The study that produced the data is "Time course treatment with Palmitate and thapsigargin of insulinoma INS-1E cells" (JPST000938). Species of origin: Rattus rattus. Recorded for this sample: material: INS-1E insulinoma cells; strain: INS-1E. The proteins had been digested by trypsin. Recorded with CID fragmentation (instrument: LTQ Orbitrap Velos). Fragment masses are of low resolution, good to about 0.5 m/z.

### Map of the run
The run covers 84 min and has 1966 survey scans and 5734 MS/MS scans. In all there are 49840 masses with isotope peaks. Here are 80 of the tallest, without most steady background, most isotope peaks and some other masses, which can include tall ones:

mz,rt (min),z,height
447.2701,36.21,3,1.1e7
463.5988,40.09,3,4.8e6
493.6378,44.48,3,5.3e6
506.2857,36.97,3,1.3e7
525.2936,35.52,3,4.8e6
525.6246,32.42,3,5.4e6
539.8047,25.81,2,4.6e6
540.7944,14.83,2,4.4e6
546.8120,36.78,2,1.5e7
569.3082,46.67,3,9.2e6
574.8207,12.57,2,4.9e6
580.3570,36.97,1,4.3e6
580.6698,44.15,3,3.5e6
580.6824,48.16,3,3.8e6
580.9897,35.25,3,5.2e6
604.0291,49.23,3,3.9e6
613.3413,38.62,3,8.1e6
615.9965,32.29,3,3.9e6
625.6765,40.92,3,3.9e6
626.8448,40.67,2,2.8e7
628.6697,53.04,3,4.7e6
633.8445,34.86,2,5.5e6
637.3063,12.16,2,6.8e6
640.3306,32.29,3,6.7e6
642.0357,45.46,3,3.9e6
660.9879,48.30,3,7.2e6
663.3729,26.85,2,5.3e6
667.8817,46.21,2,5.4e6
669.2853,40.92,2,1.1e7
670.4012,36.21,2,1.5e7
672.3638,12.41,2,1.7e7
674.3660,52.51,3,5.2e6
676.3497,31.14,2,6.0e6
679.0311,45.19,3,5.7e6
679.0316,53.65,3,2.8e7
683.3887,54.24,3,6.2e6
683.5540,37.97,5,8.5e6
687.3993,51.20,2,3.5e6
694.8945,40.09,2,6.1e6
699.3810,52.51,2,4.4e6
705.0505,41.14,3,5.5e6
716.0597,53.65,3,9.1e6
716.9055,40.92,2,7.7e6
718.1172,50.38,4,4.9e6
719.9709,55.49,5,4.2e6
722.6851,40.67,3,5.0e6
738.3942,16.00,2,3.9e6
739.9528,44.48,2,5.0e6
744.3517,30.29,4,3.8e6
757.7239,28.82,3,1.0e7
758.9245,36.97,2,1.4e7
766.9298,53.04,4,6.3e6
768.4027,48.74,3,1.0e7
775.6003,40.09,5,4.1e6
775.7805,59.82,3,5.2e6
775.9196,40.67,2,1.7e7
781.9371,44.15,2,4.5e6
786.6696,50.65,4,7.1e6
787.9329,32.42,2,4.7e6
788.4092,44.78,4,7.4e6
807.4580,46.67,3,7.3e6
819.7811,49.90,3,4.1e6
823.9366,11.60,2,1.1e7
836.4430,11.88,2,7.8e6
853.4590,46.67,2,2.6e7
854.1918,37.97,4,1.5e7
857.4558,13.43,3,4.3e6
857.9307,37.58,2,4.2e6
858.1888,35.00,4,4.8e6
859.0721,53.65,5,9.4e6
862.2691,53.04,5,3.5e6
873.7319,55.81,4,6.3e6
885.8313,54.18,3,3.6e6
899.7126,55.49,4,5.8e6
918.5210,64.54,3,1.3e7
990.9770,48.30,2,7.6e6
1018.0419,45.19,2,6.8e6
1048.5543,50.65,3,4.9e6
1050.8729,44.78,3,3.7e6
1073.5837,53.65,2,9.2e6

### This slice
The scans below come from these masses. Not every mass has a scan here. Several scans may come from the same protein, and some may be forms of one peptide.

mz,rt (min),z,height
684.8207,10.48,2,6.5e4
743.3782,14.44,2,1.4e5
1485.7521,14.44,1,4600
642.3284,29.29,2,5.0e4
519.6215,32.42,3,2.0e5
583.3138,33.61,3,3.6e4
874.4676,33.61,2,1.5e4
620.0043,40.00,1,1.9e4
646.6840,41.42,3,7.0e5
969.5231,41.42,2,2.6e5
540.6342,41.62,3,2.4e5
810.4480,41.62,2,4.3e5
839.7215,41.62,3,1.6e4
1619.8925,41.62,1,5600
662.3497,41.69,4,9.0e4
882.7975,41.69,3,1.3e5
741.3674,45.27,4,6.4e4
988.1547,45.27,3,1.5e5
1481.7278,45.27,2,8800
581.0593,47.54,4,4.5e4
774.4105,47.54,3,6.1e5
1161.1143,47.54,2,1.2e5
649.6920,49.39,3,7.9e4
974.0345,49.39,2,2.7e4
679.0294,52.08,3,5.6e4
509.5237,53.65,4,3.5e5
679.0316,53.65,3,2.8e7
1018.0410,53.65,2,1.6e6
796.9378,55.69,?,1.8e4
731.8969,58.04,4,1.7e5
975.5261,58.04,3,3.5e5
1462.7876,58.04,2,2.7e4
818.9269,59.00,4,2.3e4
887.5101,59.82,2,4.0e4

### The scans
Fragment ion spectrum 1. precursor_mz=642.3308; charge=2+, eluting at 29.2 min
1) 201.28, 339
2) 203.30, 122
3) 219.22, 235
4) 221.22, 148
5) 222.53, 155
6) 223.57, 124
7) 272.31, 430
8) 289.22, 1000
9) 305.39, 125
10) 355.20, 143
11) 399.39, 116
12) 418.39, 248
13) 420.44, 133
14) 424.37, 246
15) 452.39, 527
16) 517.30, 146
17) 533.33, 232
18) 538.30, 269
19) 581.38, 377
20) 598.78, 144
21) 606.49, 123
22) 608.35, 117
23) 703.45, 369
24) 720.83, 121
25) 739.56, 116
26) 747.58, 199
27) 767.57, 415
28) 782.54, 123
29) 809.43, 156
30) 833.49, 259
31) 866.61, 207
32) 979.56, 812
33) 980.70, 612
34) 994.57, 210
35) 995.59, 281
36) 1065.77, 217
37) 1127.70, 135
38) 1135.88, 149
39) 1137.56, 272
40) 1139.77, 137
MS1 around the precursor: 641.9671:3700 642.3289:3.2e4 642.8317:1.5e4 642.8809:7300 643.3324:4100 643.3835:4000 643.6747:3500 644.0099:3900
Peak assignments:
289.22 y(2)+
418.39 y(3)+
517.30 y(4)+
703.45 y(6)+
452.39 b(1)+
581.38 b(2)+
767.57 b(4)+
866.61 b(5)+
995.59 b(6)+
424.37 a(1)+
Leading candidate: (+304.21)-FEGEVENR
How sure: 98%
Source protein: A-kinase anchoring protein 17A (Akap17a, F1MAF2, Rattus norvegicus)

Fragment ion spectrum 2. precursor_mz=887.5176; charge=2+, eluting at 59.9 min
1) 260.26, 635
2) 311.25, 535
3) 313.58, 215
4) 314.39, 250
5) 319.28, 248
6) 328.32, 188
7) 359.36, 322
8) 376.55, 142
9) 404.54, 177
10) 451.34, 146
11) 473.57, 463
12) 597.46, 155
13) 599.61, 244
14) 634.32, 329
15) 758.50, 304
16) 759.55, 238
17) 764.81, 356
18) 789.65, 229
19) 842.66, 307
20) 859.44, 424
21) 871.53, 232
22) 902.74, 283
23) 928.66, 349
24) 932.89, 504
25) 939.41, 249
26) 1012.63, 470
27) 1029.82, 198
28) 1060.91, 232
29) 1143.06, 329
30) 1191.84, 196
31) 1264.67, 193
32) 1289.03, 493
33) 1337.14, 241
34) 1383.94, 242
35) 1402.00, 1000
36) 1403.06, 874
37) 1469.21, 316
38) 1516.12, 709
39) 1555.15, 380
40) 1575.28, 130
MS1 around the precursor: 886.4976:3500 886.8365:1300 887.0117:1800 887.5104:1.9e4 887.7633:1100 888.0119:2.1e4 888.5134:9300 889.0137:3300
Peak assignments: -
Leading candidate: unassigned

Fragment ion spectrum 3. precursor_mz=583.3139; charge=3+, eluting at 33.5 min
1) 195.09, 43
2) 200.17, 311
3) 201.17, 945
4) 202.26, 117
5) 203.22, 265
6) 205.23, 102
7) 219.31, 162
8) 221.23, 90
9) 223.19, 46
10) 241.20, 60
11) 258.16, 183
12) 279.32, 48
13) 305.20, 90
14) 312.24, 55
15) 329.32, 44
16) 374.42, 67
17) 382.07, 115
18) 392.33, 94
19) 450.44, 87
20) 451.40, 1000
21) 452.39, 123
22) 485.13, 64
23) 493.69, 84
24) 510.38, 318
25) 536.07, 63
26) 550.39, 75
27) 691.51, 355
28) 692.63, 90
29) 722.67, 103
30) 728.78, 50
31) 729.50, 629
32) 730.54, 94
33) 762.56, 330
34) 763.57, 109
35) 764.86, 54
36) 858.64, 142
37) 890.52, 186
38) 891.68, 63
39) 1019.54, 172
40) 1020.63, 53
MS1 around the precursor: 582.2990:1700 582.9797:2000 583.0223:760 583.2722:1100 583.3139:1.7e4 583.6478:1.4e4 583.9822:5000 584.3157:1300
Peak assignments:
451.40 y(1)+
729.50 y(3)+
858.64 y(4)+
493.69 y(5)++
392.33 b(1)+
691.51 b(4)+
762.56 b(5)+
382.07 b(5)++
890.52 b(6)+
1019.54 b(7)+
510.38 b(7)++
550.39 a(3)+
452.39 y(1)+ 13C
692.63 b(4)+ 13C
730.54 y(3)+ 13C
763.57 b(5)+ 13C
891.68 b(6)+ 13C
1020.63 b(7)+ 13C
Leading candidate: (+304.21)-SGELAQEYDK(+304.21)
How sure: 99%
Source protein: Structural maintenance of chromosomes protein 1A (Smc1a, Q9Z1M9, Rattus norvegicus)

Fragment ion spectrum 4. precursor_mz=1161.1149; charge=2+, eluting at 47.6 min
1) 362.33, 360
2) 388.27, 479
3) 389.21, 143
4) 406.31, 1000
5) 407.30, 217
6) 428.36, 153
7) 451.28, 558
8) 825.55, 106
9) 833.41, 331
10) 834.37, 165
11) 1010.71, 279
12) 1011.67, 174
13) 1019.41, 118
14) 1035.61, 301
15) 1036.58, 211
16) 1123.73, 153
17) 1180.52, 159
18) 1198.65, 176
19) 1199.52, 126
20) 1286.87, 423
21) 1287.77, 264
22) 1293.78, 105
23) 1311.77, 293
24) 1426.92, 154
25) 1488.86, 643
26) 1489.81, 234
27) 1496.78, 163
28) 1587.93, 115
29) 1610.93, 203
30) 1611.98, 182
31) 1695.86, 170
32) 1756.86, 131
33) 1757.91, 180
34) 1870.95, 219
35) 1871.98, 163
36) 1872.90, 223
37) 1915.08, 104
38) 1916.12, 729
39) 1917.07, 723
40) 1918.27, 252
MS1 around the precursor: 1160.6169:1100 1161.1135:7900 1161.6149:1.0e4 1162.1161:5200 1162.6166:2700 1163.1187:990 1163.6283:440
Peak assignments:
451.28 y(1)+
825.55 y(4)+
1010.71 y(6)+
1123.73 y(7)+
1286.87 y(8)+
1488.86 y(10)+
1916.12 y(14)+
406.31 b(1)+
833.41 b(5)+
1035.61 b(7)+
1198.65 b(8)+
1311.77 b(9)+
1496.78 b(11)+
1610.93 b(12)+
1757.91 b(13)+
1870.95 b(14)+
1293.78 b(9)-H2O+
407.30 b(1)+ 13C
834.37 b(5)+ 13C
1011.67 y(6)+ 13C
1036.58 b(7)+ 13C
1199.52 b(8)+ 13C
1287.77 y(8)+ 13C
1489.81 y(10)+ 13C
1611.98 b(12)+ 13C
1871.98 b(14)+ 13C
1917.07 y(14)+ 13C
Leading candidate: (+304.21)-TPSQDSDYINANFIK(+304.21)
How sure: 99%
Source protein: Tyrosine-protein phosphatase non-receptor type 12 (Ptpn12, A6K5C4, Rattus norvegicus)

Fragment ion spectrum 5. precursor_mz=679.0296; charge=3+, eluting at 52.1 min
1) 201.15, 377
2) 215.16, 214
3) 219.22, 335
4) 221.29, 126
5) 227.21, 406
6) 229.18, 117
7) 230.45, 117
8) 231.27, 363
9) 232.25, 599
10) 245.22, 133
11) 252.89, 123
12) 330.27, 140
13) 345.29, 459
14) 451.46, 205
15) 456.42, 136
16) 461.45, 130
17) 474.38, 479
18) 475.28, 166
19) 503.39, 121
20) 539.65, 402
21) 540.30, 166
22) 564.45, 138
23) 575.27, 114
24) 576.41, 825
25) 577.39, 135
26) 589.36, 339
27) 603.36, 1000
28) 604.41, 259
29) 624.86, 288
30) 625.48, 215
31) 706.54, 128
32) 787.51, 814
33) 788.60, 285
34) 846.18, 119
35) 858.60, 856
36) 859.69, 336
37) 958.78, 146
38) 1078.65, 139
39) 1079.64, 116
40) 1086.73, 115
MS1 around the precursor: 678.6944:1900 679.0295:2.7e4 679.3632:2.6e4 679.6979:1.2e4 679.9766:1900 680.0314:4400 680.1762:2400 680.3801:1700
Peak assignments:
232.25 y(2)+
345.29 y(3)+
474.38 y(4)+
603.36 y(5)+
787.51 y(7)+
858.60 y(8)+
1086.73 y(10)+
461.45 b(1)+
231.27 b(1)++
576.41 b(2)+
1078.65 b(6)+
589.36 b(7)++
624.86 b(8)++
846.18 b(12)++
215.16 y(2)-NH3+
456.42 y(4)-H2O+
706.54 b(3)-NH3+
475.28 y(4)+ 13C
577.39 b(2)+ 13C
604.41 y(5)+ 13C
788.60 y(7)+ 13C
859.69 y(8)+ 13C
1079.64 b(6)+ 13C
Leading candidate: (+304.21)-RDFPEEVAIAEELGR
How sure: 99%
Source protein: Glucagon, isoform CRA_a (Gcg, A6HLV7, Rattus norvegicus)

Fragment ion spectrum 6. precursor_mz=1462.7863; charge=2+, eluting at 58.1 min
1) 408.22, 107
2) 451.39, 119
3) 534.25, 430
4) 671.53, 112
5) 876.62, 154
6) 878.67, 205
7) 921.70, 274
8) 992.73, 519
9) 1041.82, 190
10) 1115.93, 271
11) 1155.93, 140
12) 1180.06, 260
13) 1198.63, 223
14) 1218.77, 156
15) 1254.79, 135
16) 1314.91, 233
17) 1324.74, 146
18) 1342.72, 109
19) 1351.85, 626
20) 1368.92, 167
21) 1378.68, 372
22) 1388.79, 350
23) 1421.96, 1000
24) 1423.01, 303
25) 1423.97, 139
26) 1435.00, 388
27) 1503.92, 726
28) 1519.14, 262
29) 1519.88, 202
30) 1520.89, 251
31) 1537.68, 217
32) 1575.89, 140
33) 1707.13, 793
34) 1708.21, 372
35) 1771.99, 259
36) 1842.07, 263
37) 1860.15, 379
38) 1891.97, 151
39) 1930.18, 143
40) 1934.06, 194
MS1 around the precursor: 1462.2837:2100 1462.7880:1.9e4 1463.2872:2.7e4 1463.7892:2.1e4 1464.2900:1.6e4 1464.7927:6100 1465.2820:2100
Peak assignments:
451.39 y(1)+
1421.96 y(11)+
1707.13 y(14)+
534.25 b(3)+
992.73 b(7)+
1218.77 b(9)+
1388.79 b(11)+
1503.92 b(12)+
1842.07 b(16)+
1519.88 y(12)-NH3+
1423.01 y(11)+ 13C
1708.21 y(14)+ 13C
Leading candidate: (+304.21)-SAAPVM(+15.99)DLLGLDAPVAC(+57.02)SIANSK(+304.21)
How sure: 90%
Source protein: Small ArfGAP2 (Smap2, A0A8J8XM71, Rattus norvegicus)

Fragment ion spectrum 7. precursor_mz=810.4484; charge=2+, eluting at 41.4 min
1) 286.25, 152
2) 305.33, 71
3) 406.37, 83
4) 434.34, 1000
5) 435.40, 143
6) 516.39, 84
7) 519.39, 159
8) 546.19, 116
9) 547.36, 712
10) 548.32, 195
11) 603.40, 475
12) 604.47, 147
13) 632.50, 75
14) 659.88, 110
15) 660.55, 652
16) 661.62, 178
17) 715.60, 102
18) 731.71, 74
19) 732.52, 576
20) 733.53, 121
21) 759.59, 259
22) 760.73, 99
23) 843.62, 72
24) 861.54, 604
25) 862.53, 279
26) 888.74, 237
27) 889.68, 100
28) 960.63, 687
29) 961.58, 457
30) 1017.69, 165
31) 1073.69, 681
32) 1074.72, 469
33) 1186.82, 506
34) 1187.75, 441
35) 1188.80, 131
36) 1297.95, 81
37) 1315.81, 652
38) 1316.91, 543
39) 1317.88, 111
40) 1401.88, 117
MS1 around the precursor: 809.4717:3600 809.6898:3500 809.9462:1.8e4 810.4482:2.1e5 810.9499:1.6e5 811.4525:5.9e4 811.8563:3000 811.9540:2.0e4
Peak assignments:
516.39 y(4)+
603.40 y(5)+
732.52 y(6)+
861.54 y(7)+
960.63 y(8)+
1073.69 y(9)+
1186.82 y(10)+
434.34 b(1)+
547.36 b(2)+
660.55 b(3)+
759.59 b(4)+
888.74 b(5)+
1017.69 b(6)+
1317.88 b(9)+
286.25 y(2)-NH3+
843.62 y(7)-H2O+
406.37 a(1)+
519.39 a(2)+
632.50 a(3)+
731.71 a(4)+
435.40 b(1)+ 13C
548.32 b(2)+ 13C
604.47 y(5)+ 13C
661.62 b(3)+ 13C
733.53 y(6)+ 13C
760.73 b(4)+ 13C
862.53 y(7)+ 13C
889.68 b(5)+ 13C
961.58 y(8)+ 13C
1074.72 y(9)+ 13C
1187.75 y(10)+ 13C
Leading candidate: (+304.21)-EILVEESNVQR
How sure: 99%
Source protein: Serine/threonine-protein phosphatase 4 catalytic subunit (Ppp4c, Q5BJ92, Rattus norvegicus)

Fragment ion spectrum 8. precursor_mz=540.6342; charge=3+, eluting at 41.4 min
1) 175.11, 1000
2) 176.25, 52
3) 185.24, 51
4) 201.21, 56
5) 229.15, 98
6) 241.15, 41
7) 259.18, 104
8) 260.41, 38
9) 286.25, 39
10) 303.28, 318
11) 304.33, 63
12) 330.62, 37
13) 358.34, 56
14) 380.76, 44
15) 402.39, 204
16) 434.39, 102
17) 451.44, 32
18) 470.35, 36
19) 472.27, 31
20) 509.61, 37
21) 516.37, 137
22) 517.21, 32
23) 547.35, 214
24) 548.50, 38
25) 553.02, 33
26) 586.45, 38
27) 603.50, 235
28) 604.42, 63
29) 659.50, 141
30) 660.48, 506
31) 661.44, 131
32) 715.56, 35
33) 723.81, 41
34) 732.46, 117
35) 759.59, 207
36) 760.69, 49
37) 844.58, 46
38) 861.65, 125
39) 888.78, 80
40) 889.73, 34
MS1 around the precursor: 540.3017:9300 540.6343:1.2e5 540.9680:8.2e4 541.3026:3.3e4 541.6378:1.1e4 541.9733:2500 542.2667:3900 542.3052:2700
Same neutral mass as scan 7, in a different charge state and at about the same time. Shared peaks include scan 7's b(1)+, b(2)+, b(3)+, b(4)+, y(4)+, y(5)+, y(6)+ and y(7)+.
Peak assignments:
175.11 y(1)+
303.28 y(2)+
402.39 y(3)+
516.37 y(4)+
603.50 y(5)+
732.46 y(6)+
861.65 y(7)+
434.39 b(1)+
547.35 b(2)+
660.48 b(3)+
759.59 b(4)+
509.61 b(6)++
553.02 b(7)++
659.50 b(9)++
286.25 y(2)-NH3+
517.21 y(4)+ 13C
548.50 b(2)+ 13C
604.42 y(5)+ 13C
661.44 b(3)+ 13C
760.69 b(4)+ 13C
Leading candidate: (+304.21)-EILVEESNVQR
How sure: 99%
Source protein: Serine/threonine-protein phosphatase 4 catalytic subunit (Ppp4c, Q5BJ92, Rattus norvegicus)

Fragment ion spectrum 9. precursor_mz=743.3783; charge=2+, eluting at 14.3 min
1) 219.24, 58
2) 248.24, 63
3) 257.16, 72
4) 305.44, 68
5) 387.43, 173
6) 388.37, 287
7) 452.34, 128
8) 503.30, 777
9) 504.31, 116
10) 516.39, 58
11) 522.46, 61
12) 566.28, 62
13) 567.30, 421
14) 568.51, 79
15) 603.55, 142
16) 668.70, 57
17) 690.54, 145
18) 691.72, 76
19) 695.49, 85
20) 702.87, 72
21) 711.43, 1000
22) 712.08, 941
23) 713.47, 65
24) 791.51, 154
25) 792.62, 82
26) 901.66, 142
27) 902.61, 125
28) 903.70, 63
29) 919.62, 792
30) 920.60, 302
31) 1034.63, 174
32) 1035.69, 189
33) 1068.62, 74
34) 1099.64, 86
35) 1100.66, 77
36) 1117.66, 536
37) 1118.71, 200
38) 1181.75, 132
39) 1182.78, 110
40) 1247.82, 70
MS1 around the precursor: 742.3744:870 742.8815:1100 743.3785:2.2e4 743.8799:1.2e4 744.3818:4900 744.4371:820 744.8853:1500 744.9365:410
Peak assignments:
387.43 y(3)+
516.39 y(4)+
603.55 y(5)+
690.54 y(6)+
791.51 y(7)+
919.62 y(8)+
1034.63 y(9)+
452.34 b(1)+
567.30 b(2)+
695.49 b(3)+
1099.64 b(7)+
257.16 y(2)-NH3+
901.66 y(8)-H2O+
691.72 y(6)+ 13C
792.62 y(7)+ 13C
920.60 y(8)+ 13C
Leading candidate: (+304.21)-M(+15.99)DQTSSEIVR
How sure: 99%
Source protein: DNA-directed RNA polymerase III subunit RPC3 (Polr3c, Q5XIL3, Rattus norvegicus)

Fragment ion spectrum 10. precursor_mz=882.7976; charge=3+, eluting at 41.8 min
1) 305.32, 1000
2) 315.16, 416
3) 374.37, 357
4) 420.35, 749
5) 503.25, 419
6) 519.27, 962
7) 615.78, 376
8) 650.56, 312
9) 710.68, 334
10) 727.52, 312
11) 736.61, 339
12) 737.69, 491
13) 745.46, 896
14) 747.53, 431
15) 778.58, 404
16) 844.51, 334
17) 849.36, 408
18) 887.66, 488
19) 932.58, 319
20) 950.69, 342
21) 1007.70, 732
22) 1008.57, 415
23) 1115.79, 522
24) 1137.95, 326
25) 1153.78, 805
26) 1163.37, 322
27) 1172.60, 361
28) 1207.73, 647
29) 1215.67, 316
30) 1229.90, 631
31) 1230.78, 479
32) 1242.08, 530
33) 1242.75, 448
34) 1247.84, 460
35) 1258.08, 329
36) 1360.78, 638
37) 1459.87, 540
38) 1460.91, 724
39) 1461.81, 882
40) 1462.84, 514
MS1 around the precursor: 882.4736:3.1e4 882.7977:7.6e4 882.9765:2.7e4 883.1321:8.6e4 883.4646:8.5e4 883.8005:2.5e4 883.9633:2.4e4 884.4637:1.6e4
Peak assignments:
374.37 y(3)+
503.25 y(4)+
745.46 y(6)+
844.51 y(7)+
1007.70 y(8)+
420.35 b(1)+
778.58 b(4)+
950.69 b(6)+
1207.73 b(8)+
1172.60 b(15)++
849.36 y(11)++ or b(5)+
1008.57 y(8)+ 13C
Leading candidate: (+304.21)-DQTEATQEK(+304.21)YVLEEAQR
How sure: 99%
Source protein: Oxysterol-binding protein (Osbpl8, A0A0G2JXN8, Rattus norvegicus)

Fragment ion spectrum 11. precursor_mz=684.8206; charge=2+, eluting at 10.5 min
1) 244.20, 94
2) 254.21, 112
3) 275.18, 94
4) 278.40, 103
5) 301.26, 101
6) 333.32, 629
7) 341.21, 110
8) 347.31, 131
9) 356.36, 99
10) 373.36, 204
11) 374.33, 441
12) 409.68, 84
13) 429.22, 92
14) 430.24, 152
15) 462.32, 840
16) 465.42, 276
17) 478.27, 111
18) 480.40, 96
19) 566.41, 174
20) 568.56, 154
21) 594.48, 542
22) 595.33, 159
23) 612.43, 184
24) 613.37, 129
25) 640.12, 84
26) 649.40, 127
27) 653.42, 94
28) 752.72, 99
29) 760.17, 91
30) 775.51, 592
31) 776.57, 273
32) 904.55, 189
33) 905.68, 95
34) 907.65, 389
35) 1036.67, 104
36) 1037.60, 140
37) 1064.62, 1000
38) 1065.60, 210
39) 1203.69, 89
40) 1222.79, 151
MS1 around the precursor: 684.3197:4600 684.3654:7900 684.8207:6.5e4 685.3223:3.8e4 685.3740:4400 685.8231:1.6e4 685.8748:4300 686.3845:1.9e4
Peak assignments:
333.32 y(3)+
462.32 y(4)+
775.51 y(7)+
904.55 y(8)+
465.42 b(1)+
594.48 b(2)+
907.65 b(5)+
1036.67 b(6)+
566.41 a(2)+
653.42 a(3)+
595.33 b(2)+ 13C
776.57 y(7)+ 13C
905.68 y(8)+ 13C
Leading candidate: (+304.21)-C(+57.02)ESPEEGTR
How sure: 90%
Source protein: Cullin-associated NEDD8-dissociated protein 2 (Cand2, Q9R0L4, Rattus norvegicus)

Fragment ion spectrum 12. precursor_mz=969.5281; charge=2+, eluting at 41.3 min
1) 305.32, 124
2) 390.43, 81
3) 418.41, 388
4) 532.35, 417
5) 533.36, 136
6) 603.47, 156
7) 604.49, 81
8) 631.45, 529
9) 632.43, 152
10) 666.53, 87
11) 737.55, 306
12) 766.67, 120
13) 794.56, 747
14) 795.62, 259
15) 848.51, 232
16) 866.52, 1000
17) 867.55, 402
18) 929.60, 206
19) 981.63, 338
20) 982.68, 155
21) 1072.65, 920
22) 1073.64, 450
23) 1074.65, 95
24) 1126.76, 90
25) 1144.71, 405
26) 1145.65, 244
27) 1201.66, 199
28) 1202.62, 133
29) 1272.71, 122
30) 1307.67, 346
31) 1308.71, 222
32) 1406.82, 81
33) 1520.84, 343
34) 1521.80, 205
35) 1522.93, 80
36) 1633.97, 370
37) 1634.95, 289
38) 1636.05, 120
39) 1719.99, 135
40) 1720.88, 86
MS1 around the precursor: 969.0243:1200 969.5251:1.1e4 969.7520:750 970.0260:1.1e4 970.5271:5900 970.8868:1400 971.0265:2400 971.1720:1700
Peak assignments:
666.53 y(4)+
737.55 y(5)+
866.52 y(6)+
981.63 y(7)+
1144.71 y(8)+
1307.67 y(9)+
1406.82 y(10)+
1520.84 y(11)+
418.41 b(1)+
532.35 b(2)+
631.45 b(3)+
794.56 b(4)+
1072.65 b(6)+
1201.66 b(7)+
1272.71 b(8)+
848.51 y(6)-H2O+
390.43 a(1)+
603.47 a(3)+
766.67 a(4)+
929.60 a(5)+
533.36 b(2)+ 13C
632.43 b(3)+ 13C
795.62 b(4)+ 13C
867.55 y(6)+ 13C
982.68 y(7)+ 13C
1073.64 b(6)+ 13C
1145.65 y(8)+ 13C
1202.62 b(7)+ 13C
1308.71 y(9)+ 13C
1521.80 y(11)+ 13C
Leading candidate: (+304.21)-INVYYN(+0.98)EATGGK(+304.21)
How sure: 99%
Source protein: Tubulin beta-4B chain (Tubb4b, Q6P9T8, Rattus norvegicus)

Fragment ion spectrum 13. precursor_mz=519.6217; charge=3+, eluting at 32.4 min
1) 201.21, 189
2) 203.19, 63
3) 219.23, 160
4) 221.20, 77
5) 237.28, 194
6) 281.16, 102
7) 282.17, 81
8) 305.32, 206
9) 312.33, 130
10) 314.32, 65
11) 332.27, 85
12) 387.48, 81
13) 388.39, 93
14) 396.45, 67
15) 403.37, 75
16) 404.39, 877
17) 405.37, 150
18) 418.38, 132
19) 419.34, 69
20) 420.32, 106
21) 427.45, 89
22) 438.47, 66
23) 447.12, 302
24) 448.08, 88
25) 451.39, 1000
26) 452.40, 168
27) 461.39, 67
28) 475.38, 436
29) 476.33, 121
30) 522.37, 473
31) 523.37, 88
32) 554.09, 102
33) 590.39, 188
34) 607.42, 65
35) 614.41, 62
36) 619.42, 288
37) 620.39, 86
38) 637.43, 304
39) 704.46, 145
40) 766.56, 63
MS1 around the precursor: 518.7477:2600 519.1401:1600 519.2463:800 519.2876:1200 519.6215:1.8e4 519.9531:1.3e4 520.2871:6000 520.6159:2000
Peak assignments:
451.39 y(1)+
607.42 y(2)+
704.46 y(3)+
475.38 y(5)++
427.45 b(5)++
554.09 b(7)++
418.38 b(5)-H2O++
590.39 b(3)-H2O+ or y(2)-NH3+
452.40 y(1)+ 13C
Leading candidate: (+304.21)-GMDMNPRK(+304.21)
How sure: 50%
Source protein: Modulator of apoptosis 1 (Moap1, Q5BJV6, Rattus norvegicus), if the peptide is right

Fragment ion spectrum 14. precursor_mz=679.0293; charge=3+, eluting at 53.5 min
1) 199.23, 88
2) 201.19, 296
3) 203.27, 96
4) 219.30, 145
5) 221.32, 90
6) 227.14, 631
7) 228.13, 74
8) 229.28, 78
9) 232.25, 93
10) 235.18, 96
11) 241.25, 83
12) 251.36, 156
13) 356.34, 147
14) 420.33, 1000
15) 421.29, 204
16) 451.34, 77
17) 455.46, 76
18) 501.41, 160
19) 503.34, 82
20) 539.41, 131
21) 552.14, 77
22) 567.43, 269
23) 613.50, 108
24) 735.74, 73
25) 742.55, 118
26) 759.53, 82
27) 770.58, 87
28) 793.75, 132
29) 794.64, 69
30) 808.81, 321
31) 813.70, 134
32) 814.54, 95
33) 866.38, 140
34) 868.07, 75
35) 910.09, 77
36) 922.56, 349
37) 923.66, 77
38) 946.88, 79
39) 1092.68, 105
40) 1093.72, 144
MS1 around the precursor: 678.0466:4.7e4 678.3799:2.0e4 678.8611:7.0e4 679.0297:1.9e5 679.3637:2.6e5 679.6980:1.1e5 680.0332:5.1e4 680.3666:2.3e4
Peak assignments:
501.41 y(4)+
251.36 y(4)++
759.53 y(6)+
808.81 y(14)++
420.33 b(1)+
567.43 b(2)+
922.56 b(5)+
1092.68 b(7)+
742.55 y(6)-NH3+
539.41 a(2)+
421.29 b(1)+ 13C
923.66 b(5)+ 13C
Leading candidate: (+304.21)-DFPEEVAIAEELGRR
How sure: 99%
Source protein: Glucagon, isoform CRA_a (Gcg, A6HLV7, Rattus norvegicus)

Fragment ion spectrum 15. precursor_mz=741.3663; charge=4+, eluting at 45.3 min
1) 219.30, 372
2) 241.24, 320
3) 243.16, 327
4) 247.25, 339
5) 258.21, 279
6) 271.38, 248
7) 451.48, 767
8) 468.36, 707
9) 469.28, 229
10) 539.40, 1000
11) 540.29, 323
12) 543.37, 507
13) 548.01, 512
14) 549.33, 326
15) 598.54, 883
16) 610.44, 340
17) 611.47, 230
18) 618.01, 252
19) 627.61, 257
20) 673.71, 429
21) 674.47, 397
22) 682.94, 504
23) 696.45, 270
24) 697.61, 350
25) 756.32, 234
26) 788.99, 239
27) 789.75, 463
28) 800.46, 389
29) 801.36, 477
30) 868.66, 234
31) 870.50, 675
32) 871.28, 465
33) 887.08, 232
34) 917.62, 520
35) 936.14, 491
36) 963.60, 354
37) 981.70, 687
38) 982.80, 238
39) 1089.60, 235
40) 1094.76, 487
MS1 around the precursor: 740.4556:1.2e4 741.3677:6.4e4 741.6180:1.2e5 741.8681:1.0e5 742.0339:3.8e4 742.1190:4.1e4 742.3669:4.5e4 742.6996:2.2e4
Peak assignments:
543.37 y(5)+
618.01 y(11)++
788.99 y(14)++
870.50 y(15)++
468.36 b(1)+
539.40 b(2)+
610.44 b(3)+
981.70 b(6)+
1094.76 b(7)+
800.46 b(11)++
963.60 b(6)-H2O+
1089.60 b(16)-H2O++
469.28 b(1)+ 13C
540.29 b(2)+ 13C
982.80 b(6)+ 13C
Leading candidate: (+304.21)-YAAQENLEYNVEPQEISHPDVGR
How sure: 90%
Source protein: F-box only protein 21 (Predicted) (Fbxo21, A6J1M6, Rattus norvegicus)

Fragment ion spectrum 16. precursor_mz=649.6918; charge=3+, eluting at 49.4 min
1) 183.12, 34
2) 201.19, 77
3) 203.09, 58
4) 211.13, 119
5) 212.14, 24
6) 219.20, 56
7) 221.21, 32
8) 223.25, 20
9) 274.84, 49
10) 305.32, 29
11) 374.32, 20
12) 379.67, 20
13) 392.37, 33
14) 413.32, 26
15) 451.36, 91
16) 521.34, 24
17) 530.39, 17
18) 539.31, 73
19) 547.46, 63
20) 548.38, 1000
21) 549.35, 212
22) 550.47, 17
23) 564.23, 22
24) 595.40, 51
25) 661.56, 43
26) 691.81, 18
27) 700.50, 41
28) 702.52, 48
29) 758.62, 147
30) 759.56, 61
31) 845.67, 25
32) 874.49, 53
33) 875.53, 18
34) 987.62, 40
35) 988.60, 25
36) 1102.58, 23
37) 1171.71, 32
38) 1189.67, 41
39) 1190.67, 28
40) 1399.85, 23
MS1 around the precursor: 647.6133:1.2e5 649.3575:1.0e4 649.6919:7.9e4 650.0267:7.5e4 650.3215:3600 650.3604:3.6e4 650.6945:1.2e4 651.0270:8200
Peak assignments:
451.36 y(1)+
548.38 y(2)+
274.84 y(2)++
661.56 y(3)+
758.62 y(4)+
845.67 y(5)+
392.37 b(1)+
539.31 b(2)+
702.52 b(3)+
874.49 b(5)+
987.62 b(6)+
1102.58 b(7)+
1189.67 b(8)+
1399.85 b(10)+
700.50 b(10)++
530.39 y(2)-H2O+
521.34 b(2)-H2O+
549.35 y(2)+ 13C
875.53 b(5)+ 13C
988.60 b(6)+ 13C
1190.67 b(8)+ 13C
Leading candidate: (+304.21)-SFYGDLDSPLPK(+304.21)
How sure: 99%
Source protein: MTCL family member 3 (Mtcl3, A0ABK0L8H3, Rattus norvegicus)

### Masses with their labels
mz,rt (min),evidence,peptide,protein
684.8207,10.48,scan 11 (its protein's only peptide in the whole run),(+304.21)-C(+57.02)ESPEEGTR,Cand2 (rests on one peptide)
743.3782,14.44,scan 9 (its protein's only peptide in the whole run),(+304.21)-M(+15.99)DQTSSEIVR,Polr3c (rests on one peptide)
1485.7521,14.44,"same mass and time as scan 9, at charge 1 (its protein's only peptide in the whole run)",(+304.21)-M(+15.99)DQTSSEIVR,Polr3c (rests on one peptide)
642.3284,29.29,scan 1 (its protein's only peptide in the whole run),(+304.21)-FEGEVENR,Akap17a (rests on one peptide)
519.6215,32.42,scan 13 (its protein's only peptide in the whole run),(+304.21)-GMDMNPRK(+304.21) (uncertain),"Moap1, if the peptide is right (rests on one peptide)"
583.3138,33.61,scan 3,(+304.21)-SGELAQEYDK(+304.21),Smc1a
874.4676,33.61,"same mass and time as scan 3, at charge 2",(+304.21)-SGELAQEYDK(+304.21),Smc1a
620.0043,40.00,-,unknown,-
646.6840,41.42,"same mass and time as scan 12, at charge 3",(+304.21)-INVYYN(+0.98)EATGGK(+304.21),Tubb4b
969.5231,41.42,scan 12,(+304.21)-INVYYN(+0.98)EATGGK(+304.21),Tubb4b
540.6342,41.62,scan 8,(+304.21)-EILVEESNVQR,Ppp4c
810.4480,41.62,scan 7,(+304.21)-EILVEESNVQR,Ppp4c
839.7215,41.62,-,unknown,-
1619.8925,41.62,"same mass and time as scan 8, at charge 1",(+304.21)-EILVEESNVQR,Ppp4c
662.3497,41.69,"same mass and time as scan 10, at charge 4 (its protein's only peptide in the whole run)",(+304.21)-DQTEATQEK(+304.21)YVLEEAQR,Osbpl8 (rests on one peptide)
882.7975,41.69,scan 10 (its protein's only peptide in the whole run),(+304.21)-DQTEATQEK(+304.21)YVLEEAQR,Osbpl8 (rests on one peptide)
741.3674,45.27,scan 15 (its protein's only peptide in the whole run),(+304.21)-YAAQENLEYNVEPQEISHPDVGR,Fbxo21 (rests on one peptide)
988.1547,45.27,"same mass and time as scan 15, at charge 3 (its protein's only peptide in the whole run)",(+304.21)-YAAQENLEYNVEPQEISHPDVGR,Fbxo21 (rests on one peptide)
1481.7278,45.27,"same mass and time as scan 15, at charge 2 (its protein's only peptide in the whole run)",(+304.21)-YAAQENLEYNVEPQEISHPDVGR,Fbxo21 (rests on one peptide)
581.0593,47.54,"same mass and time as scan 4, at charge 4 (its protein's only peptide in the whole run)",(+304.21)-TPSQDSDYINANFIK(+304.21),Ptpn12 (rests on one peptide)
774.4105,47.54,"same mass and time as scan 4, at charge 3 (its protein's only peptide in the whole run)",(+304.21)-TPSQDSDYINANFIK(+304.21),Ptpn12 (rests on one peptide)
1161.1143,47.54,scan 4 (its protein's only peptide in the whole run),(+304.21)-TPSQDSDYINANFIK(+304.21),Ptpn12 (rests on one peptide)
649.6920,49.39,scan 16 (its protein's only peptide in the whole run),(+304.21)-SFYGDLDSPLPK(+304.21),Mtcl3 (rests on one peptide)
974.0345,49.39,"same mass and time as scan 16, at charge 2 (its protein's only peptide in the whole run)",(+304.21)-SFYGDLDSPLPK(+304.21),Mtcl3 (rests on one peptide)
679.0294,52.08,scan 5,(+304.21)-RDFPEEVAIAEELGR,Gcg
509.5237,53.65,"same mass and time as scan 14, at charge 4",(+304.21)-DFPEEVAIAEELGRR,Gcg
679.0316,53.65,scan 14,(+304.21)-DFPEEVAIAEELGRR,Gcg
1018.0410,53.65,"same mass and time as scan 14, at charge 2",(+304.21)-DFPEEVAIAEELGRR,Gcg
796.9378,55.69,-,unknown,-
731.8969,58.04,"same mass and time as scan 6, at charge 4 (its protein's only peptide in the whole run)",(+304.21)-SAAPVM(+15.99)DLLGLDAPVAC(+57.02)SIANSK(+304.21),Smap2 (rests on one peptide)
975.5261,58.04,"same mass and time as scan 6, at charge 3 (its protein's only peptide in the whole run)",(+304.21)-SAAPVM(+15.99)DLLGLDAPVAC(+57.02)SIANSK(+304.21),Smap2 (rests on one peptide)
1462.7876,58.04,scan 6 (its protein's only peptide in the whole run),(+304.21)-SAAPVM(+15.99)DLLGLDAPVAC(+57.02)SIANSK(+304.21),Smap2 (rests on one peptide)
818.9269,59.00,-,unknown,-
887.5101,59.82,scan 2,unknown,-

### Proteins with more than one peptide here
- Scans 5 and 14: 2 peptides of Glucagon, isoform CRA_a (Gcg, A6HLV7, Rattus norvegicus). These scans cover residues 130-145 of its 180 residues.